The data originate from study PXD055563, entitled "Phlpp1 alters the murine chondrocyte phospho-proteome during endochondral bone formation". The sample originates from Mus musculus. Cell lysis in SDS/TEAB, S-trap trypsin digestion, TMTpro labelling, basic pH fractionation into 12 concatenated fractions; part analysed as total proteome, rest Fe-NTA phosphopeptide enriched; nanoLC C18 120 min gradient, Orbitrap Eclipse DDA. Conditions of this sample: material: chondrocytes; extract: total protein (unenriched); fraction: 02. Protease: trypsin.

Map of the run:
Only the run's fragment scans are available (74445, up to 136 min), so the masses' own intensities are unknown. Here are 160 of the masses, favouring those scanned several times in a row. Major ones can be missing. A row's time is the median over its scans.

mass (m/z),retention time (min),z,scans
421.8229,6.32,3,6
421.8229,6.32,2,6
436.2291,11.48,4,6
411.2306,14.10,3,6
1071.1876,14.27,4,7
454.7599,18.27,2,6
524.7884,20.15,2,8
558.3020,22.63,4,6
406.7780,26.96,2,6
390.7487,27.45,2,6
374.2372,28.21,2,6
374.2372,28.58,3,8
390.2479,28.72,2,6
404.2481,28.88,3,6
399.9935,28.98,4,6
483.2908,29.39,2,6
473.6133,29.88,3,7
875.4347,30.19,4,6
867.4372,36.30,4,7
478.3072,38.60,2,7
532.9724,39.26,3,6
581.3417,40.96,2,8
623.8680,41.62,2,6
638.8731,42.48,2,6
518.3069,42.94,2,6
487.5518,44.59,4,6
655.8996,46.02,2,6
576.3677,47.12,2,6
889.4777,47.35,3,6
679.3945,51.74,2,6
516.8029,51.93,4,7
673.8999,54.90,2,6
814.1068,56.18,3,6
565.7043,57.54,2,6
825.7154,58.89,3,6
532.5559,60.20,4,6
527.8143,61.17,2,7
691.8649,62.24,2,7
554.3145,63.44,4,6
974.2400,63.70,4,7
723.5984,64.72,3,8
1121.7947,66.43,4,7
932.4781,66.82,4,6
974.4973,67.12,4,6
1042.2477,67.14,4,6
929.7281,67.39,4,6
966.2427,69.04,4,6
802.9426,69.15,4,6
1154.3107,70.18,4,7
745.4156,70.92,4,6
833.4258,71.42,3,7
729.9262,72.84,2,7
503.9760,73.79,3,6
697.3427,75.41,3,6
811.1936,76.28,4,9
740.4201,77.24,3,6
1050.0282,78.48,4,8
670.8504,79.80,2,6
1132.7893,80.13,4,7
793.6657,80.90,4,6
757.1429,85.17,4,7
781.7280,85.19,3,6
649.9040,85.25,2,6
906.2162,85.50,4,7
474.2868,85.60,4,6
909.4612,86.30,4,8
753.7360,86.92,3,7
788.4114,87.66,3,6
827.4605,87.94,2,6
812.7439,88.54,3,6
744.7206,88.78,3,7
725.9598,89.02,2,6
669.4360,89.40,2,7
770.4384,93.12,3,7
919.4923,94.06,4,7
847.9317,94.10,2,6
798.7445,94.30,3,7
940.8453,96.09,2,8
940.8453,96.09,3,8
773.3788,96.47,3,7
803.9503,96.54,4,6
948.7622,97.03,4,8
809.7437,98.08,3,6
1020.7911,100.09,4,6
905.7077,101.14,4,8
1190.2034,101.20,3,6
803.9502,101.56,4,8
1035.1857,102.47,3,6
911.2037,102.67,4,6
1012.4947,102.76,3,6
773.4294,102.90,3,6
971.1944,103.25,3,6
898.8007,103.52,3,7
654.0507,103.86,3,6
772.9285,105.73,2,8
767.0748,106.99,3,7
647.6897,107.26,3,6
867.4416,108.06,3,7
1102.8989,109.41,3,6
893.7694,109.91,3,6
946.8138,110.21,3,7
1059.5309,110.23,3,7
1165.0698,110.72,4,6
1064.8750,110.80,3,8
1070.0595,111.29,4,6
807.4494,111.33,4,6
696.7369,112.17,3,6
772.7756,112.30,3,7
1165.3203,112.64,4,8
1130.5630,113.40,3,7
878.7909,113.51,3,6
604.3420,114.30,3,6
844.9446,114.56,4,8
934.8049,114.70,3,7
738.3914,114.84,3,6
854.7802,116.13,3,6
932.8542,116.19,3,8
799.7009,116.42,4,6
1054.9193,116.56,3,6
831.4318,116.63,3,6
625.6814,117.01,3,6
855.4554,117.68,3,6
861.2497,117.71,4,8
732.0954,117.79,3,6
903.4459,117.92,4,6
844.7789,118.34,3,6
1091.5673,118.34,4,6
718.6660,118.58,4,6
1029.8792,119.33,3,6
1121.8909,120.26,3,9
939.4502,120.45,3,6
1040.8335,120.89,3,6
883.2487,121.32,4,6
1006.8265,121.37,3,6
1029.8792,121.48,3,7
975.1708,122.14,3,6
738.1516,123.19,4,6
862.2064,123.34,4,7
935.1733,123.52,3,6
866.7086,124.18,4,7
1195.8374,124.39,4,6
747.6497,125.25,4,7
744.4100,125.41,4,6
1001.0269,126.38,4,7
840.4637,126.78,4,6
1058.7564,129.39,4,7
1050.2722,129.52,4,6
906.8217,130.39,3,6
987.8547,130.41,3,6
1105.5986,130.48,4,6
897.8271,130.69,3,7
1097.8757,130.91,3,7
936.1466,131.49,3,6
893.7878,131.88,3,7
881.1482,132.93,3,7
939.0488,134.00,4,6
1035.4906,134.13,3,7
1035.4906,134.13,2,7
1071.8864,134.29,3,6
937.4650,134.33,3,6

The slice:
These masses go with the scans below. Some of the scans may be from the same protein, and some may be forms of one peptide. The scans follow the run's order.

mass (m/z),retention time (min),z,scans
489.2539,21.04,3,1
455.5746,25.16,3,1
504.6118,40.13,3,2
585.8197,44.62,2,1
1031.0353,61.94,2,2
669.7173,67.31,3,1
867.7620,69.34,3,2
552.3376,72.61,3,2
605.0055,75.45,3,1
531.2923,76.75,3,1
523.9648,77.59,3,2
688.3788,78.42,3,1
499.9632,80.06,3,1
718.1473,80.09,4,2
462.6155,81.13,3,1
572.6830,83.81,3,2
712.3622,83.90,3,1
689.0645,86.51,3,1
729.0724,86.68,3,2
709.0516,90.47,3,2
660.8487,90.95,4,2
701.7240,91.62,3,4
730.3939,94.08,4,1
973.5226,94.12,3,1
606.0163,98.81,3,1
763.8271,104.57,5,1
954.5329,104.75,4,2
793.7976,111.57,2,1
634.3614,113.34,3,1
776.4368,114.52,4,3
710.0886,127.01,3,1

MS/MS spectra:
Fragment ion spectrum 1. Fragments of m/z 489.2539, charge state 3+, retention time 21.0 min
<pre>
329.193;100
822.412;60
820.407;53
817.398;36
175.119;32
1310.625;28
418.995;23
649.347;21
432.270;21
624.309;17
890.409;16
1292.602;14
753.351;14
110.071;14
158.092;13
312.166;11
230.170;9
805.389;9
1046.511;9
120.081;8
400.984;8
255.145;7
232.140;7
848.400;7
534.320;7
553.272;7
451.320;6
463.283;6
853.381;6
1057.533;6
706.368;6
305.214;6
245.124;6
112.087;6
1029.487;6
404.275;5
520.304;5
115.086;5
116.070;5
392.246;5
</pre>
Fragment annotation:
imm H	110.071
imm R-NH3	112.087
imm F	120.081
y1-NH3	158.092
y1	175.119
y2-NH3	245.124
intact tag	305.214
a1	392.246
y5	553.272
y6	624.309
y7	753.351
y8	890.409
y9-NH3	1029.487
y9	1046.511
b7	1057.533
Assignment: [TMTpro]-DRHEASGFSR (99%)
Source protein: Splicing factor 45 (Rbm17, Q8JZX4)

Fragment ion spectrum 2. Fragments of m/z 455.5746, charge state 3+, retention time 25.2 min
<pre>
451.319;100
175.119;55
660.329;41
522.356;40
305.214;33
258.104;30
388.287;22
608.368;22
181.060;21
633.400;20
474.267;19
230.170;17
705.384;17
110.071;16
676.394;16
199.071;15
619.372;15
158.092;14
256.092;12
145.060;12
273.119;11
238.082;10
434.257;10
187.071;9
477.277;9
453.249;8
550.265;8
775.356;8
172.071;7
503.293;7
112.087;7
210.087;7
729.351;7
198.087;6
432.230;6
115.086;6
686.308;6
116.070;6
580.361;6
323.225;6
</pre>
Fragment annotation:
imm R-NH3	112.087
y1-NH3	158.092
y1	175.119
y2-NH3	273.119
intact tag	305.214
b1	434.257
y4	474.267
y6	660.329
b3	705.384
y7	775.356
Assignment: [TMTpro]-ERN[Deamidated]GEAIDR (99%)
Source protein: Cullin-4B (Cul4b, A2A432)

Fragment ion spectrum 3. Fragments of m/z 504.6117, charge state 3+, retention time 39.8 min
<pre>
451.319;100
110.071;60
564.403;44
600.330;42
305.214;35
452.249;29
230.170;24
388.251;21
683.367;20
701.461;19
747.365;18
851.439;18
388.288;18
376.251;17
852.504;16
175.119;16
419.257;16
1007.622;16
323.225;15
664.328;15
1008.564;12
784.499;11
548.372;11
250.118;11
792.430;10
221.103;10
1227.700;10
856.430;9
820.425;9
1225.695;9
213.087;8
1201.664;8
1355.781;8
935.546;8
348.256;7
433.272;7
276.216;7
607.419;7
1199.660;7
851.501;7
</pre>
Fragment annotation:
imm H	110.071
intact tag	305.214
y1	451.319
b1	452.249
y2	564.403
b3-CH4SO	600.330
b3	664.328
y3	701.461
b4-CH4SO	747.365
y4-CH4SO	784.499
Assignment: [TMTpro]-M[Oxidation]PDM[Oxidation]HIK[TMTpro] (99%)
Source protein: AHNAK nucleoprotein (Ahnak, E9Q616)

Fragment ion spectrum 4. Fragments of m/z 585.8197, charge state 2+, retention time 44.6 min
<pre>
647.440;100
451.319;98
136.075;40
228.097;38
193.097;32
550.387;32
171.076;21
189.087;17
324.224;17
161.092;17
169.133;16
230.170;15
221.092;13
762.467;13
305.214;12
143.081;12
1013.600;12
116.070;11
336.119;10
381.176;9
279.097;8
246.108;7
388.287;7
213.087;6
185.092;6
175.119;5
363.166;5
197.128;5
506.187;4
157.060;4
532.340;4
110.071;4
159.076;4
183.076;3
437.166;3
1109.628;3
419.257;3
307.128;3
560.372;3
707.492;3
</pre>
Fragment annotation:
imm Y	136.075
int. TG	159.076
a2	161.092
int. PV-CO	169.133
b2-H2O	171.076
int. DP-CO	185.092
b2	189.087
int. GY-CO	193.097
int. PV	197.128
int. DP	213.087
int. GY	221.092
b3-H2O	228.097
b3	246.108
int. YD	279.097
intact tag	305.214
int. GYD	336.119
int. TGYD	437.166
y1	451.319
b5-H2O	506.187
y2	550.387
y3	647.440
y4	762.467
Assignment: STGYDPVK[TMTpro] (99%)
Source protein: SUMO-activating enzyme subunit 2 (Uba2, Q9Z1F9)

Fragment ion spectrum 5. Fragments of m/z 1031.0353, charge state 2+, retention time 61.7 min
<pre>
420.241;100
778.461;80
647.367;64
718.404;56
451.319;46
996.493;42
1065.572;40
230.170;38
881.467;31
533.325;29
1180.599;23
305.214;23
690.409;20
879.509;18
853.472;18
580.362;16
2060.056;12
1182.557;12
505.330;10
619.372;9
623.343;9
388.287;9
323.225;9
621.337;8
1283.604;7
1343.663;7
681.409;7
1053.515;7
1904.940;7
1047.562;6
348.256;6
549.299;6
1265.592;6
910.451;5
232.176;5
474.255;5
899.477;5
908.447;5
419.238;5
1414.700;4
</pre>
Fragment annotation:
intact tag	305.214
b1	420.241
y1	451.319
a2	505.330
b2	533.325
y2	580.362
a3	619.372
b3	647.367
y3	681.409
a4	690.409
b4	718.404
y4	778.461
a5	853.472
y5	879.509
b5	881.467
b6	996.493
y7-H2O	1047.562
b7	1053.515
y7	1065.572
y8	1180.599
b8	1182.557
b9-H2O	1265.592
b9	1283.604
y9	1343.663
y10	1414.700
Assignment: [TMTpro]-DINAYN[Deamidated]GETPTEK[TMTpro] (99%)
Source protein: Peroxiredoxin-6 (Prdx6, O08709)

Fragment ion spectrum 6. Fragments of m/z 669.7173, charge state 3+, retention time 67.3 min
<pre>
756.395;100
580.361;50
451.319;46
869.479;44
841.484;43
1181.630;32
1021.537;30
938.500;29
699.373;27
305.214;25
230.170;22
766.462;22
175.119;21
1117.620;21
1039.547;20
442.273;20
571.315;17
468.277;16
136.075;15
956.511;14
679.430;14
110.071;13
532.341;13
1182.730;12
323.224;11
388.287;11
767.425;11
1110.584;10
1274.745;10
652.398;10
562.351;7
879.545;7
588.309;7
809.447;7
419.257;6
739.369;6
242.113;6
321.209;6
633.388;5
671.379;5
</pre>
Fragment annotation:
imm H	110.071
intact tag	305.214
b1	442.273
y1	451.319
y2-H2O	562.351
b2	571.315
y2	580.361
a3	671.379
y3	679.430
b3	699.373
b4-NH3	739.369
b4	756.395
y4	766.462
a5	841.484
b5	869.479
y5	879.545
b6-H2O	938.500
b6	956.511
b7-H2O	1039.547
b8-H2O	1110.584
Assignment: [TMTpro]-HEQGLSTALSVEK[TMTpro] (99%)
Source protein: Splicing factor 45 (Rbm17, Q8JZX4)

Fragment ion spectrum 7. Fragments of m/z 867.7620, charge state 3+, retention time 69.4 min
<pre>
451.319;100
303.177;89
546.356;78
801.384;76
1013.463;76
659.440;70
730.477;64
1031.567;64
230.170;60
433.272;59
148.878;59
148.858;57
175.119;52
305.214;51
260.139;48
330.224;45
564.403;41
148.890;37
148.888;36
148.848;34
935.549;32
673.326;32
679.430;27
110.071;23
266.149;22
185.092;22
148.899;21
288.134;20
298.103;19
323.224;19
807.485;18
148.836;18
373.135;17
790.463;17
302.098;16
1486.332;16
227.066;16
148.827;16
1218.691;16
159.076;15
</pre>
Fragment annotation:
int. AS	159.076
y1	175.119
int. ADD	302.098
y2	303.177
intact tag	305.214
int. AADD	373.135
b1	433.272
b2	546.356
b3	659.440
y6	673.326
b4	730.477
y8	801.384
y10	1013.463
b7	1031.567
Assignment: [TMTpro]-QILAADDVGDASQPDGAGPTDQR (90%)
Source protein: Zinc finger and BTB domain-containing protein 7A (Zbtb7a, O88939)

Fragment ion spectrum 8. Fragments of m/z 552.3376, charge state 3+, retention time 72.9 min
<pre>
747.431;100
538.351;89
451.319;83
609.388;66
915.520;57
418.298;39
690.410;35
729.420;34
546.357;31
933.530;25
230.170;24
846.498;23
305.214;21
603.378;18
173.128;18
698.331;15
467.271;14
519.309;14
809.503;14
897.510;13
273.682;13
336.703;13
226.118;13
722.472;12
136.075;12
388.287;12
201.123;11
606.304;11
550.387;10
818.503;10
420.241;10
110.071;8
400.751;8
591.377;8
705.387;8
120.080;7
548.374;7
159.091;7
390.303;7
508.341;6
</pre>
Fragment annotation:
int. SL-CO	173.128
int. SL	201.123
intact tag	305.214
a1	390.303
b1	418.298
y1	451.319
y2	538.351
b2	546.357
y3-H2O	591.377
b3	603.378
y3	609.388
b4	690.410
y4	722.472
b5-H2O	729.420
b5	747.431
y5	809.503
a6	818.503
b6	846.498
b7-H2O	915.520
b7	933.530
Assignment: [TMTpro]-LQGSGVSLASK[TMTpro] (99%)
Source protein: AHNAK nucleoprotein (Ahnak, E9Q616)

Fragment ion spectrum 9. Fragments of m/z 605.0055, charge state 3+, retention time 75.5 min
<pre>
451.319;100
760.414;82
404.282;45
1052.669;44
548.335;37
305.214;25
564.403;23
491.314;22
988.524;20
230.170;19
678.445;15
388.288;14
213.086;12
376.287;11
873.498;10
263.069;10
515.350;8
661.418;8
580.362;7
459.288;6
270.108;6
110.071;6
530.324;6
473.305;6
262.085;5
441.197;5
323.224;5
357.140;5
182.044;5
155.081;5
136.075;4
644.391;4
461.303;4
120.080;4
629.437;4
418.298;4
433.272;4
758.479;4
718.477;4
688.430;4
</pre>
Fragment annotation:
int. GP	155.081
int. PD	213.086
int. M[Oxidation]N	262.085
int. DM[Oxidation]	263.069
int. GPD	270.108
intact tag	305.214
int. SGPD	357.140
a1	376.287
b1	404.282
int. PDLD	441.197
y1	451.319
b2-H2O	473.305
b2	491.314
b3-H2O	530.324
b3	548.335
y2	564.403
y3-NH3	661.418
y3	678.445
b5	760.414
b6	873.498
b7	988.524
Assignment: [TMTpro]-VSGPDLDM[Oxidation]NLK[TMTpro] (99%)
Source protein: AHNAK nucleoprotein (Ahnak, E9Q616)

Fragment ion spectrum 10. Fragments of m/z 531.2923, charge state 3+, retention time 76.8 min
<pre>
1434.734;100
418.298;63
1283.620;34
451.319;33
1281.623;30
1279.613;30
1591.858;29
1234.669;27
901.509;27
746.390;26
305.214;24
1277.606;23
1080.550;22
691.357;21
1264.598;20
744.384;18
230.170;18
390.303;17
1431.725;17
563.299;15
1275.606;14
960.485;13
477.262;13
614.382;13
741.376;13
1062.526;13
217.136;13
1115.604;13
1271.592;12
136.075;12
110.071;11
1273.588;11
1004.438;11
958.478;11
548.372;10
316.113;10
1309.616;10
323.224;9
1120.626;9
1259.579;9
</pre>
Fragment annotation: nothing assigned
Assignment: unassigned

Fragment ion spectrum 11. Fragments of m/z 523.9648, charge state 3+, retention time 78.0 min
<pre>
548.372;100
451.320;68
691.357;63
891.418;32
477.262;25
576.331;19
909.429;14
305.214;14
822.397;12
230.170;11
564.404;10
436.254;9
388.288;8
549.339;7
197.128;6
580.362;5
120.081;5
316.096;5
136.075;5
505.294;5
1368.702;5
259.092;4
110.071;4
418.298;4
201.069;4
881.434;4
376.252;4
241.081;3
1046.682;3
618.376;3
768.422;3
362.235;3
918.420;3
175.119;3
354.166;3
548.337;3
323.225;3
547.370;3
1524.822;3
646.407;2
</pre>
Fragment annotation:
intact tag	305.214
b1	362.235
y1	451.320
b2	477.262
a3	548.337
y2	548.372
b3	576.331
b4	691.357
b5	822.397
a6	881.434
b6-H2O	891.418
b6	909.429
Assignment: [TMTpro]-GDVDMSLPK[TMTpro] (99%)
Source protein: AHNAK nucleoprotein (Ahnak, E9Q616)

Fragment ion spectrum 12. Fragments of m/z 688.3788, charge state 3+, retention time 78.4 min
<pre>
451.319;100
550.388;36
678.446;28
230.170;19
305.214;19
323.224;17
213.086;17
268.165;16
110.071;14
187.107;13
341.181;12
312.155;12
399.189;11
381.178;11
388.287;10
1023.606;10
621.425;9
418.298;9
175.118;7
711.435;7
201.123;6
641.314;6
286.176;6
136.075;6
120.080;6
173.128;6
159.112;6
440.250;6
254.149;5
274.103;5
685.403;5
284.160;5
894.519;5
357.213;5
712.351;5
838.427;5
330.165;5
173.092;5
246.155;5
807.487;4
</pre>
Fragment annotation:
a2	159.112
int. AT	173.092
int. SL-CO	173.128
b2	187.107
int. SL	201.123
int. PD	213.086
b3-H2O	268.165
int. SEG	274.103
b3	286.176
intact tag	305.214
int. PDV	312.155
int. SLE	330.165
b4	357.213
int. PDVS	399.189
b5-H2O	440.250
y1	451.319
y2	550.388
y3	621.425
int. PDVSLE	641.314
y4	678.446
y5	807.487
b9-H2O	838.427
y6	894.519
Assignment: VSVATPDVSLEASEGAVK[TMTpro] (99%)
Source protein: AHNAK nucleoprotein (Ahnak, E9Q616)

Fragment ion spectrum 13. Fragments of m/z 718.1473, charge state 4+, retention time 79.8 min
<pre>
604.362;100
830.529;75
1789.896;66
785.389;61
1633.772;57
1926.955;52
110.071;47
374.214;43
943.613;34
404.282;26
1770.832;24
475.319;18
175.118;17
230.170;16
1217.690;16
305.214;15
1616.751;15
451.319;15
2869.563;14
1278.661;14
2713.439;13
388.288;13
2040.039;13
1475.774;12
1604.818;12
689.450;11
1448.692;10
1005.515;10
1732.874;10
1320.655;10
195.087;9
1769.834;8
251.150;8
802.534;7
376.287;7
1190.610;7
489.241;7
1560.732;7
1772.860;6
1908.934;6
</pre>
Fragment annotation:
imm H	110.071
y1	175.118
int. HG	195.087
int. LH	251.150
intact tag	305.214
y3	374.214
a1	376.287
b1	404.282
b2	475.319
y4	489.241
b3	604.362
y7	785.389
a5	802.534
b5	830.529
b6	943.613
y8	1217.690
y10	1475.774
y11	1604.818
y12	1732.874
y13-NH3	1772.860
y13	1789.896
y14-H2O	1908.934
y14	1926.955
y15	2040.039
prec	2869.563
Assignment: [TMTpro]-VAELILHGQEEEK[TMTpro]PAQDQAR (99%)
Source protein: Protein Noxp20 (Fam114a1, Q9D281)

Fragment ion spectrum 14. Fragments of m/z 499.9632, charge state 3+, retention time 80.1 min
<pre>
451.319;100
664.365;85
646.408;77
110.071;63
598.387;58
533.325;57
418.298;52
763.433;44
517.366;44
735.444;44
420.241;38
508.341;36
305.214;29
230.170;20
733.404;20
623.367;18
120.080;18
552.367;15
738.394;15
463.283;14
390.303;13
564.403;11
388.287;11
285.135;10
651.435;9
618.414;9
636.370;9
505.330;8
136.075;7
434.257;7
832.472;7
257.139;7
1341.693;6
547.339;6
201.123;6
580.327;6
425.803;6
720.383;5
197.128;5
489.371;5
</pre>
Fragment annotation:
imm H	110.071
imm F	120.080
int. HF-CO	257.139
int. HF	285.135
intact tag	305.214
b1	420.241
y1	451.319
a2	505.330
b2	533.325
y2	598.387
a3	636.370
b3	664.365
y3	735.444
b4	763.433
Assignment: [TMTpro]-DIMVHFK[TMTpro] (99%)
Source protein: Cullin-4A (Cul4a, Q3TCH7)

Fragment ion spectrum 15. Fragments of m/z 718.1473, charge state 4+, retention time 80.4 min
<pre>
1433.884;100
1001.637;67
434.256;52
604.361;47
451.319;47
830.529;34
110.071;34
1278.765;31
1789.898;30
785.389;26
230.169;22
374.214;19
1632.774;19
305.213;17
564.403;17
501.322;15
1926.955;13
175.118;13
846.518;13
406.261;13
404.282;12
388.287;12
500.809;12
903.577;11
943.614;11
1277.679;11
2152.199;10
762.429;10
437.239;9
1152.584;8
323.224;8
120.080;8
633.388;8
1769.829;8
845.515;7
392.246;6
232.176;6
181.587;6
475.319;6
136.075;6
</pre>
The same precursor as scan 13. Shared peaks include scan 13's b3, b5, b6, y1, y3, y7, y13 and y14.
Fragment annotation:
imm H	110.071
y1	175.118
intact tag	305.213
y3	374.214
b1	404.282
b2	475.319
b3	604.361
b11(2+)	762.429
y7	785.389
b5	830.529
b6	943.614
y13	1789.898
y14	1926.955
Assignment: [TMTpro]-VAELILHGQEEEK[TMTpro]PAQDQAR (99%)
Source protein: Protein Noxp20 (Fam114a1, Q9D281)

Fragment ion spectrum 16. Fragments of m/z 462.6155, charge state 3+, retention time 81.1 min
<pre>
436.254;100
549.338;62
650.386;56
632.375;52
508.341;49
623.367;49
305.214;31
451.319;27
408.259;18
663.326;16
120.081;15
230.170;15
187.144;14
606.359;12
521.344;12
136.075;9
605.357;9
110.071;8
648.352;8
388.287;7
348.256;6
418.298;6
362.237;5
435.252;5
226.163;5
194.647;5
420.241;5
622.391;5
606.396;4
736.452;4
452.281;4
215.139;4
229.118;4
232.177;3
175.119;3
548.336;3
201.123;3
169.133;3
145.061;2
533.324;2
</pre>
Fragment annotation:
int. IT-CO	187.144
int. ID-CO	201.123
int. IT	215.139
y1(2+)	226.163
int. ID	229.118
intact tag	305.214
a1	408.259
b1	436.254
y1	451.319
y2	508.341
a2	521.344
b2	549.338
y3-H2O	605.357
a3	622.391
y3	623.367
b3-H2O	632.375
b3	650.386
y4	736.452
Assignment: [TMTpro]-MITIDGK[TMTpro] (99%)
Source protein: Ras-related protein Rab-2A (Rab2a, P53994)

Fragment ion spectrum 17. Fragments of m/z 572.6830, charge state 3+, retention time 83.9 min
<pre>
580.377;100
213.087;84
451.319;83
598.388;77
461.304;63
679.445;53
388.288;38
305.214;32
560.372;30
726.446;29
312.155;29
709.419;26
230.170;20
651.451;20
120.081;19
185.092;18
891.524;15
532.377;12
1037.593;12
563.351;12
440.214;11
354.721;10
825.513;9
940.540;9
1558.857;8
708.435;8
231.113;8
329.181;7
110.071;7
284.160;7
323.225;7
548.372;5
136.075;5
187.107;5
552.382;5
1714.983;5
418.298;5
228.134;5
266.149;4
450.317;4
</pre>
Fragment annotation:
imm F	120.081
int. PD-CO	185.092
int. PD	213.087
int. VQ	228.134
intact tag	305.214
int. VPD	312.155
int. PDVQ	440.214
y1	451.319
int. K[TMTpro]V	532.377
a2	552.382
b2-NH3	563.351
b2	580.377
y2	598.388
a3	651.451
b3	679.445
y3-H2O	708.435
y3-NH3	709.419
y3	726.446
y4	825.513
b5	891.524
y5	940.540
y6	1037.593
Assignment: FK[TMTpro]VPDVQFK[TMTpro] (99%)
Source protein: AHNAK nucleoprotein (Ahnak, E9Q616)

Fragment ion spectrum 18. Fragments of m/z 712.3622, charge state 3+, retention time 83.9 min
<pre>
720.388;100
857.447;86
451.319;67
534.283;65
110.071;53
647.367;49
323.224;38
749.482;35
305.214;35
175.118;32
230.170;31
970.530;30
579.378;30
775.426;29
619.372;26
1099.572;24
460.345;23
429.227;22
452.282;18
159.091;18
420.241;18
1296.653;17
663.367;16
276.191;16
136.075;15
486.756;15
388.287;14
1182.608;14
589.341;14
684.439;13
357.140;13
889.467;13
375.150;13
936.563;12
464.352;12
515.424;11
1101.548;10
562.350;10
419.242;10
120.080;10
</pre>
Fragment annotation:
imm H	110.071
y1	175.118
intact tag	305.214
y3	419.242
b1	420.241
y7(2+)	429.227
b3	534.283
a4	619.372
b4	647.367
y5	663.367
y6	720.388
b5	775.426
y7	857.447
b6	889.467
y8	970.530
y9	1099.572
b8-CH4SO	1101.548
y10-CH4SO	1182.608
y11-CH4SO	1296.653
Assignment: [TMTpro]-DGGLQNM[Oxidation]ELHGMIMLR (99%)
Source protein: Coatomer subunit delta (Arcn1, Q5XJY5)

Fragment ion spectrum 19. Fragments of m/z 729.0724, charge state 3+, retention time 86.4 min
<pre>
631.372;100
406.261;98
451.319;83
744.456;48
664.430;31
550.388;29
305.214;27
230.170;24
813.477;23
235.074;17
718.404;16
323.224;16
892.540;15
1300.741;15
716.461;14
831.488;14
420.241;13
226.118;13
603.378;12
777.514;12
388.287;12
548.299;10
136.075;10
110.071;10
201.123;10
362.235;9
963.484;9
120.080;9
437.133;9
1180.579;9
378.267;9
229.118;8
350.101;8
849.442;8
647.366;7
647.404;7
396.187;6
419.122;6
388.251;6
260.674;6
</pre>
Fragment annotation:
int. IS	201.123
int. PQ	226.118
int. DI	229.118
int. SM[Oxidation]	235.074
intact tag	305.214
int. M[Oxidation]SD	350.101
a1	378.267
b1	406.261
int. SM[Oxidation]SD	437.133
y1	451.319
y2	550.388
a3	603.378
b3	631.372
y3-NH3	647.404
y3	664.430
a4	716.461
b4	744.456
y4	777.514
b5-H2O	813.477
b5	831.488
y5	892.540
b8	1180.579
Assignment: [TMTpro]-TPQISM[Oxidation]SDIDLNVK[TMTpro] (99%)
Source protein: AHNAK nucleoprotein (Ahnak, E9Q616)

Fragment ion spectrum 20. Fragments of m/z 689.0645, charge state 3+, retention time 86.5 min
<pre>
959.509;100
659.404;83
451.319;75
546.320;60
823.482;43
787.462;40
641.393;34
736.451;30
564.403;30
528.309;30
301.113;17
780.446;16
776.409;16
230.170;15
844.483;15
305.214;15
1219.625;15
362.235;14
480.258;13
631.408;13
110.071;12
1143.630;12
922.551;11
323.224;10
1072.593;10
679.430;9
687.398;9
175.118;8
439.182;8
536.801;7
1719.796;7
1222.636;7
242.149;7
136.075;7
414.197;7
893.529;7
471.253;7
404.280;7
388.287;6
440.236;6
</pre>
Fragment annotation:
int. LQ	242.149
int. QGD	301.113
intact tag	305.214
b1	362.235
int. LQGD	414.197
y1	451.319
b3-H2O	528.309
b3	546.320
y2	564.403
a4	631.408
b4-H2O	641.393
b4	659.404
y3	679.430
y4	736.451
b5	787.462
y5	823.482
b6	844.483
y6	922.551
b7	959.509
b8	1072.593
b9	1143.630
Assignment: [TMTpro]-GPSLQGDLAVSGDIK[TMTpro] (99%)
Source protein: AHNAK nucleoprotein (Ahnak, E9Q616)
Another precursor seems to contribute: [TMTpro]-ALDDGVGNQLGALVHQR/3 at m/z 689.71, with y1 175.118, y3 440.236, b5 776.409, y7 780.446, y8 893.529

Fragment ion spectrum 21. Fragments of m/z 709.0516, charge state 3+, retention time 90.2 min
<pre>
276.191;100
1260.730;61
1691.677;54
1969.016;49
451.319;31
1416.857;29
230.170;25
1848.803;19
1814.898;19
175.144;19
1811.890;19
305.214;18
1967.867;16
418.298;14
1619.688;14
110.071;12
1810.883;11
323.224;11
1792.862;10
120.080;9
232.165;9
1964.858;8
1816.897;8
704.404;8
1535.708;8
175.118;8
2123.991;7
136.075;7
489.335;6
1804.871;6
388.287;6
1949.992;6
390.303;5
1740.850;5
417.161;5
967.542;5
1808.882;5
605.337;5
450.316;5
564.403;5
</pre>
Fragment annotation:
imm F	120.080
intact tag	305.214
y1	451.319
Assignment: [TMTpro]-TASNVEEAFINTAK[TMTpro], carrying a sodium ion in place of a proton (+21.982 Da) at an undetermined site (40%); [TMTpro]-LPGHAGGAARVRGSAGC[Carbamidomethyl]AR (20%)
Source protein: Ras-related protein Rab-2A (Rab2a, P53994), if the peptide is right

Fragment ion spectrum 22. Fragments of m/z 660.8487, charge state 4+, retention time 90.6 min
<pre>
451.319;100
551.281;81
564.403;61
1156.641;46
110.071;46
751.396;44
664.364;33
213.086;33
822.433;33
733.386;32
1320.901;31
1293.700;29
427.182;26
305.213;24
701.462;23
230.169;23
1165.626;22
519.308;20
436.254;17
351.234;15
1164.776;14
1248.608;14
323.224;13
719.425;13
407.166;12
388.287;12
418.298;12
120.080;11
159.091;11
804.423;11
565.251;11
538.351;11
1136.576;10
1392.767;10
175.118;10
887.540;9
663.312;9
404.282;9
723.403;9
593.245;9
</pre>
Fragment annotation:
imm H	110.071
imm W	159.091
int. PD	213.086
intact tag	305.213
y3(2+)	351.234
int. HGPD	407.166
int. PDVD	427.182
b1	436.254
y1	451.319
b2	551.281
y2	564.403
int. PDVDVH	663.312
b3	664.364
y3	701.462
a4	723.403
b4-H2O	733.386
b4	751.396
b5-H2O	804.423
b5	822.433
y4	887.540
y7	1156.641
b9	1248.608
y8	1293.700
y9	1392.767
Assignment: [TMTpro]-MDISAPDVDVHGPDWHLK[TMTpro] (99%)
Source protein: AHNAK nucleoprotein (Ahnak, E9Q616)

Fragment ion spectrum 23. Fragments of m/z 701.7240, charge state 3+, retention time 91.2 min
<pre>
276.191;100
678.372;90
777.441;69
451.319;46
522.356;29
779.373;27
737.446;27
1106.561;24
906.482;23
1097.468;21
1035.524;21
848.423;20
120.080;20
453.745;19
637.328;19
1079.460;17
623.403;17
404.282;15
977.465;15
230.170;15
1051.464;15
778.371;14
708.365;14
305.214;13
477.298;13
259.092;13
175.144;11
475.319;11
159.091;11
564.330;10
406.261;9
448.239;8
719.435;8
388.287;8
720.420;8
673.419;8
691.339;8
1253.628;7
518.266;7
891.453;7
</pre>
Fragment annotation:
imm F	120.080
int. EE	259.092
intact tag	305.214
b1	406.261
y1	451.319
b2	477.298
y2	522.356
b3	564.330
y3	623.403
b4	678.372
y4-H2O	719.435
y4-NH3	720.420
y4	737.446
b5	777.441
b6	906.482
b7	1035.524
b8	1106.561
b9	1253.628
Assignment: [TMTpro]-TASNVEEAFINTAK[TMTpro] (99%)
Source protein: Ras-related protein Rab-2A (Rab2a, P53994)

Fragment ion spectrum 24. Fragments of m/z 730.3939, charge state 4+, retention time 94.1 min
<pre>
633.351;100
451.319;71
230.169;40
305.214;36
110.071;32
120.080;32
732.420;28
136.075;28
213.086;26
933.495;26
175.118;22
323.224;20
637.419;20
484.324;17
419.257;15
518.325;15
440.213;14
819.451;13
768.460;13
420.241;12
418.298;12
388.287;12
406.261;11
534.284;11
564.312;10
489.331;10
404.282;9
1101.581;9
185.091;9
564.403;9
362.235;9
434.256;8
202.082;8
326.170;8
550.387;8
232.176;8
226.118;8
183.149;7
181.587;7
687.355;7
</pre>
Fragment annotation:
imm H	110.071
int. PD-CO	185.091
int. SGG	202.082
int. PD	213.086
intact tag	305.214
int. PDI	326.170
b1	362.235
b2	419.257
int. PDIN	440.213
y1	451.319
b3	518.325
y2	550.387
b4	633.351
y3	637.419
b5	732.420
y4	768.460
b6	819.451
b8	933.495
b10-H2O	1101.581
Assignment: [TMTpro]-GGVDVSGGVSVPDINLGEGHMSVK[TMTpro] (90%)
Source protein: AHNAK nucleoprotein (Ahnak, E9Q616)

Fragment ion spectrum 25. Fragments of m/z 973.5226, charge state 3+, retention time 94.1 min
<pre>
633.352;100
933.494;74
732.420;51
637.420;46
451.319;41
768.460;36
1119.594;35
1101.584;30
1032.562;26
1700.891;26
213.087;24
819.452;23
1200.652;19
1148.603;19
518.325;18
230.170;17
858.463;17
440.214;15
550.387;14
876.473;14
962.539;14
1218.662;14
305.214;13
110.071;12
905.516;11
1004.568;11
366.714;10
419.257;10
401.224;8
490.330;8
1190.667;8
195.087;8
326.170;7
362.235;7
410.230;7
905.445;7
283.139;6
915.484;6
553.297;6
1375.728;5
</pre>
Same neutral mass as scan 24, in a different charge state and at about the same time. The peaks in common include scan 24's b4, b5, b6, b8, y1, y2, y3 and y4.
Fragment annotation:
imm H	110.071
int. GH	195.087
int. PD	213.087
intact tag	305.214
int. PDI	326.170
b1	362.235
b2	419.257
int. PDIN	440.214
y1	451.319
a3	490.330
b3	518.325
y2	550.387
int. PDINL	553.297
b4	633.352
y3	637.420
b5	732.420
y4	768.460
b6	819.452
b7-H2O	858.463
b7	876.473
y5	905.516
b8-H2O	915.484
b8	933.494
y6	962.539
a9	1004.568
b9	1032.562
b10-H2O	1101.584
b10	1119.594
y8	1148.603
a11	1190.667
b11-H2O	1200.652
b11	1218.662
y10	1375.728
y13	1700.891
Assignment: [TMTpro]-GGVDVSGGVSVPDINLGEGHMSVK[TMTpro] (99%)
Source protein: AHNAK nucleoprotein (Ahnak, E9Q616)

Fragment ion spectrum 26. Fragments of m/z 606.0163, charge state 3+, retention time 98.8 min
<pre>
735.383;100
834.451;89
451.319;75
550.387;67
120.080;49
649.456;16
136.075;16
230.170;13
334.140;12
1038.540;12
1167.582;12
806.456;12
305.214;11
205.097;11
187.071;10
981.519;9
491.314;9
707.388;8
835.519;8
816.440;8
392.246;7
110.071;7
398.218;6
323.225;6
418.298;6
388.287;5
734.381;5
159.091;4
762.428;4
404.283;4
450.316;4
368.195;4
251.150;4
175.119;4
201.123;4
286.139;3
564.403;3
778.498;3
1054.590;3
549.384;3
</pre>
Fragment annotation:
imm F	120.080
int. GE	187.071
int. FG	205.097
int. GEV	286.139
intact tag	305.214
int. FGE	334.140
b1	392.246
y1	451.319
b2	491.314
y2	550.387
y3	649.456
a4	707.388
b4	735.383
y4	778.498
a5	806.456
b5-H2O	816.440
b5	834.451
y5	835.519
b6	981.519
b7	1038.540
b8	1167.582
Assignment: [TMTpro]-SVDEVFGEVVK[TMTpro] (99%)
Source protein: UMP-CMP kinase (Cmpk1, Q9DBP5)

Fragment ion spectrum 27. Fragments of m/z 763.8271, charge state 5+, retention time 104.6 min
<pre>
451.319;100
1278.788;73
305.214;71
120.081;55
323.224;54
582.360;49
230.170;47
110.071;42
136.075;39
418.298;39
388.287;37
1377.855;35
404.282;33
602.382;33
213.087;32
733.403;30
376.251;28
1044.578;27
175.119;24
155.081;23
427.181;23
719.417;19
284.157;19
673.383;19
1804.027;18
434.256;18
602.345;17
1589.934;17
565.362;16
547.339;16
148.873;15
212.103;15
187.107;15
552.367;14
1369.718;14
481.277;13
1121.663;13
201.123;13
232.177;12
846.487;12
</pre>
Fragment annotation:
imm H	110.071
int. PG	155.081
int. IS	201.123
int. PD	213.087
intact tag	305.214
b1	418.298
int. PDVD	427.181
y1	451.319
int. PGINV	481.277
b2	547.339
y2	582.360
y3	719.417
b4	733.403
b5	846.487
y6	1044.578
b6	1278.788
b7	1377.855
b9	1589.934
b11	1804.027
Assignment: [TMTpro]-LEGEIK[TMTpro]VPDVDISSPGINVEAPDIHMK[TMTpro] (90%)
Source protein: AHNAK nucleoprotein (Ahnak, E9Q616)

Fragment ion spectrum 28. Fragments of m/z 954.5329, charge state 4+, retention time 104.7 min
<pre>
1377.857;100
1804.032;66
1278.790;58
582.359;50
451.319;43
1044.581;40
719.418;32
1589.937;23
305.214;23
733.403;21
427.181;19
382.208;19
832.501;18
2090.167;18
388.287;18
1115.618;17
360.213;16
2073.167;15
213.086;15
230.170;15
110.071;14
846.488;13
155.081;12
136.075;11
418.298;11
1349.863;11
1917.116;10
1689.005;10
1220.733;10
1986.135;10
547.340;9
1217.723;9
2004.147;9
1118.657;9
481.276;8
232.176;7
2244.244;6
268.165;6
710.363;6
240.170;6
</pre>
The same neutral mass as scan 27, in a different charge state and at about the same time. Recurring here: that scan's b6, b7, b9, b11, y1, y2, y3 and y6.
Fragment annotation:
imm H	110.071
int. PG	155.081
int. PD	213.086
int. PGI	268.165
intact tag	305.214
y3(2+)	360.213
int. PGIN	382.208
b1	418.298
int. PDVD	427.181
y1	451.319
int. PGINV	481.276
b2	547.340
y2	582.359
y3	719.418
b4	733.403
y4	832.501
b5	846.488
y6	1044.581
y7	1115.618
b6	1278.790
a7	1349.863
b7	1377.857
b9	1589.937
b10	1689.005
b11	1804.032
b12	1917.116
b13-H2O	1986.135
b13	2004.147
b14-H2O	2073.167
Assignment: [TMTpro]-LEGEIK[TMTpro]VPDVDISSPGINVEAPDIHMK[TMTpro] (99%)
Source protein: AHNAK nucleoprotein (Ahnak, E9Q616)

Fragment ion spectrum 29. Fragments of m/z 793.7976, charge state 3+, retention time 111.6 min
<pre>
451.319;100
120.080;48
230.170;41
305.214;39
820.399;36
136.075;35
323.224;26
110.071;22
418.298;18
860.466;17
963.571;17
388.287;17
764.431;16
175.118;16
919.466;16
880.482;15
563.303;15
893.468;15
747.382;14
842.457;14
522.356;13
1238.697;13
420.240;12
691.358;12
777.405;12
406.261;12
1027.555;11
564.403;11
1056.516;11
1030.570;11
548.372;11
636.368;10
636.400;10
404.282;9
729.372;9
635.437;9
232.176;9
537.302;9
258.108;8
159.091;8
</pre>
Fragment annotation:
imm F	120.080
intact tag	305.214
b1	406.261
y1	451.319
b2	537.302
b3	636.368
b4	764.431
b5	893.468
Assignment: [TMTpro]-TMVQELLDFK[TMTpro]DK[TMTpro] (99%)
Source protein: Cullin-4B (Cul4b, A2A432)
Another precursor seems to contribute: [TMTpro]-FLNSGGFIGFAPTIHQIVR/3 at m/z 793.45, with y1 175.118, b6 880.482, y8 963.571, b7 1027.555, y11 1238.697

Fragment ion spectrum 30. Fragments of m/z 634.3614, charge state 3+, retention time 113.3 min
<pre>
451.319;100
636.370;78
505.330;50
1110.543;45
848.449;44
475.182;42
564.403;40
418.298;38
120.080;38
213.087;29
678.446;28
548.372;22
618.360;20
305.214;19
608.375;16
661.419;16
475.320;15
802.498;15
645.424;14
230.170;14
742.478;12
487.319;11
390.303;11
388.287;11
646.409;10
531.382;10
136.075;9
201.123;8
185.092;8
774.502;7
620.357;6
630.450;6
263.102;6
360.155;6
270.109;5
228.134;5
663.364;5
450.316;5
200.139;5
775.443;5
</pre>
Fragment annotation:
imm F	120.080
int. PD-CO	185.092
int. LN-CO	200.139
int. PD	213.087
int. LN	228.134
int. DF	263.102
intact tag	305.214
int. PDF	360.155
a1	390.303
b1	418.298
y1	451.319
int. PDFD	475.182
b2-H2O	487.319
b2	505.330
y2	564.403
a3	608.375
b3-H2O	618.360
b3	636.370
y3-NH3	661.419
y3	678.446
y4-NH3	774.502
b5	848.449
b7	1110.543
Assignment: [TMTpro]-ISMPDFDLNLK[TMTpro] (99%)
Source protein: AHNAK nucleoprotein (Ahnak, E9Q616)

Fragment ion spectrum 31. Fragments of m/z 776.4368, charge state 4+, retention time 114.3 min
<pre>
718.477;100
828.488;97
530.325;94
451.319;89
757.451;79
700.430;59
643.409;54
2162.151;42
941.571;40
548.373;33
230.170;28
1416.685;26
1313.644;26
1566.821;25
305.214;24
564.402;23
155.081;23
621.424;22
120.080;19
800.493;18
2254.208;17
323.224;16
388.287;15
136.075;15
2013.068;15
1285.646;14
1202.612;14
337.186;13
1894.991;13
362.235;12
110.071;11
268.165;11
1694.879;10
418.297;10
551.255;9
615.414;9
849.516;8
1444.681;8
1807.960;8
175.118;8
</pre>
Fragment annotation:
int. PG	155.081
int. LPG	268.165
intact tag	305.214
b1	362.235
y1	451.319
b3	530.325
y2	564.402
a4	615.414
y3	621.424
b4	643.409
b5	700.430
y4	718.477
b6	757.451
a7	800.493
b7	828.488
y5	849.516
b8	941.571
y12	1566.821
y13	1694.879
y14	1807.960
y15	1894.991
b19	2013.068
y18	2162.151
b21	2254.208
Assignment: [TMTpro]-GPAIGGALPGISIQGPEGNLQMPGIK[TMTpro] and a sodium ion in place of a proton (+21.982 Da), position not fixed by the fragments (90%)
Source protein: AHNAK nucleoprotein (Ahnak, E9Q616)

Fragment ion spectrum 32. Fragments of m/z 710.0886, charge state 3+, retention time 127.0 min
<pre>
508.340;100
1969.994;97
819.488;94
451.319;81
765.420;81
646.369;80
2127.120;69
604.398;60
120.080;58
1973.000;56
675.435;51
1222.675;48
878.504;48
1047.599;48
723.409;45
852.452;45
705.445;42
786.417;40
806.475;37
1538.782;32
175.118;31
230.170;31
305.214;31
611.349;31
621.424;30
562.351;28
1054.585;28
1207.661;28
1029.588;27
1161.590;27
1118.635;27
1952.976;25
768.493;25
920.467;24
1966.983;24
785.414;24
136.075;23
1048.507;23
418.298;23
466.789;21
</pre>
Fragment annotation:
imm F	120.080
intact tag	305.214
y1	451.319
y2	508.340
b3	604.398
y3	621.424
b4	705.445
y4	768.493
b6	819.488
b8-H2O	1029.588
b8	1047.599
b9	1118.635
Assignment: [TMTpro]-SVLTGGLDALEFIGK[TMTpro] (99%)
Source protein: Protein Noxp20 (Fam114a1, Q9D281)
Another precursor seems to contribute: [TMTpro]-RFDEILEASDGIMVAR/3 at m/z 709.38, with y1 175.118, y6 646.369, b3 723.409, b4 852.452, y10 1048.507, y11 1161.590, b7 1207.661

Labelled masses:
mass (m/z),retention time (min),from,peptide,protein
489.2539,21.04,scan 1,[TMTpro]-DRHEASGFSR,Rbm17
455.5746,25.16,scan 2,[TMTpro]-ERN[Deamidated]GEAIDR,Cul4b
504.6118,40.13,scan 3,[TMTpro]-M[Oxidation]PDM[Oxidation]HIK[TMTpro],Ahnak
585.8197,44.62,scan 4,STGYDPVK[TMTpro],Uba2
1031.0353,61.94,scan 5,[TMTpro]-DINAYN[Deamidated]GETPTEK[TMTpro],Prdx6
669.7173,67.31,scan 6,[TMTpro]-HEQGLSTALSVEK[TMTpro],Rbm17
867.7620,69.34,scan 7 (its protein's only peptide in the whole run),[TMTpro]-QILAADDVGDASQPDGAGPTDQR,Zbtb7a (rests on one peptide)
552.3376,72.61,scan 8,[TMTpro]-LQGSGVSLASK[TMTpro],Ahnak
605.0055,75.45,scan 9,[TMTpro]-VSGPDLDM[Oxidation]NLK[TMTpro],Ahnak
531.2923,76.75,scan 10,not assigned,-
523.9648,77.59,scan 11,[TMTpro]-GDVDMSLPK[TMTpro],Ahnak
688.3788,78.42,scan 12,VSVATPDVSLEASEGAVK[TMTpro],Ahnak
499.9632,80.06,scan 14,[TMTpro]-DIMVHFK[TMTpro],Cul4a
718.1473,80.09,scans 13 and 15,[TMTpro]-VAELILHGQEEEK[TMTpro]PAQDQAR,Fam114a1
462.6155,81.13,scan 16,[TMTpro]-MITIDGK[TMTpro],Rab2a
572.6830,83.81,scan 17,FK[TMTpro]VPDVQFK[TMTpro],Ahnak
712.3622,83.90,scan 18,[TMTpro]-DGGLQNM[Oxidation]ELHGMIMLR,Arcn1
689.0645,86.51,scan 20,[TMTpro]-GPSLQGDLAVSGDIK[TMTpro],Ahnak
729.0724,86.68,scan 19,[TMTpro]-TPQISM[Oxidation]SDIDLNVK[TMTpro],Ahnak
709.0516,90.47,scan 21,[TMTpro]-TASNVEEAFINTAK[TMTpro] with a sodium ion in place of a proton (+21.982 Da); the site is not settled (only a guess),"Rab2a, if the peptide is right"
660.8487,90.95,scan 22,[TMTpro]-MDISAPDVDVHGPDWHLK[TMTpro],Ahnak
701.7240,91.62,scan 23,[TMTpro]-TASNVEEAFINTAK[TMTpro],Rab2a
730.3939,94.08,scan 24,[TMTpro]-GGVDVSGGVSVPDINLGEGHMSVK[TMTpro],Ahnak
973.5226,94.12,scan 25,[TMTpro]-GGVDVSGGVSVPDINLGEGHMSVK[TMTpro],Ahnak
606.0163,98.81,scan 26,[TMTpro]-SVDEVFGEVVK[TMTpro],Cmpk1
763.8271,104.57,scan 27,[TMTpro]-LEGEIK[TMTpro]VPDVDISSPGINVEAPDIHMK[TMTpro],Ahnak
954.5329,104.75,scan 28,[TMTpro]-LEGEIK[TMTpro]VPDVDISSPGINVEAPDIHMK[TMTpro],Ahnak
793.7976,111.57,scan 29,[TMTpro]-TMVQELLDFK[TMTpro]DK[TMTpro],Cul4b
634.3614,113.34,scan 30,[TMTpro]-ISMPDFDLNLK[TMTpro],Ahnak
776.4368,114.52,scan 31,"[TMTpro]-GPAIGGALPGISIQGPEGNLQMPGIK[TMTpro] plus a sodium ion in place of a proton (+21.982 Da), site not determined",Ahnak
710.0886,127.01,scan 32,[TMTpro]-SVLTGGLDALEFIGK[TMTpro],Fam114a1

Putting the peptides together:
- Scans 1 and 6: 2 peptides of Splicing factor 45 (Rbm17, Q8JZX4). These scans cover residues 140-149 and 257-269 of its 405 residues.
- Scans 2 and 29: 2 peptides of Cullin-4B (Cul4b, A2A432). These scans cover residues 414-422 and 571-582 of its 970 residues.
- Scans 3, 8, 9, 11, 12, 17, 19, 20, 22, 24, 25, 27, 28, 30 and 31: 13 peptides of AHNAK nucleoprotein (Ahnak, E9Q616). These scans cover residues 2835-2843, 3948-3965, 4227-4233, 4237-4247, 4285-4307, 4893-4919, 5077-5087, 5147-5161, 5165-5182, 5253-5278, 5341-5364 and 5614-5624 of its 5656 residues.
- Scans 13, 15 and 32: 2 peptides of Protein Noxp20 (Fam114a1, Q9D281). These scans cover residues 223-237 and 466-485 of its 569 residues.
- Scans 16 and 23: 2 peptides of Ras-related protein Rab-2A (Rab2a, P53994). These scans cover residues 47-53 and 152-165 of its 212 residues. Scan 21 may belong here too.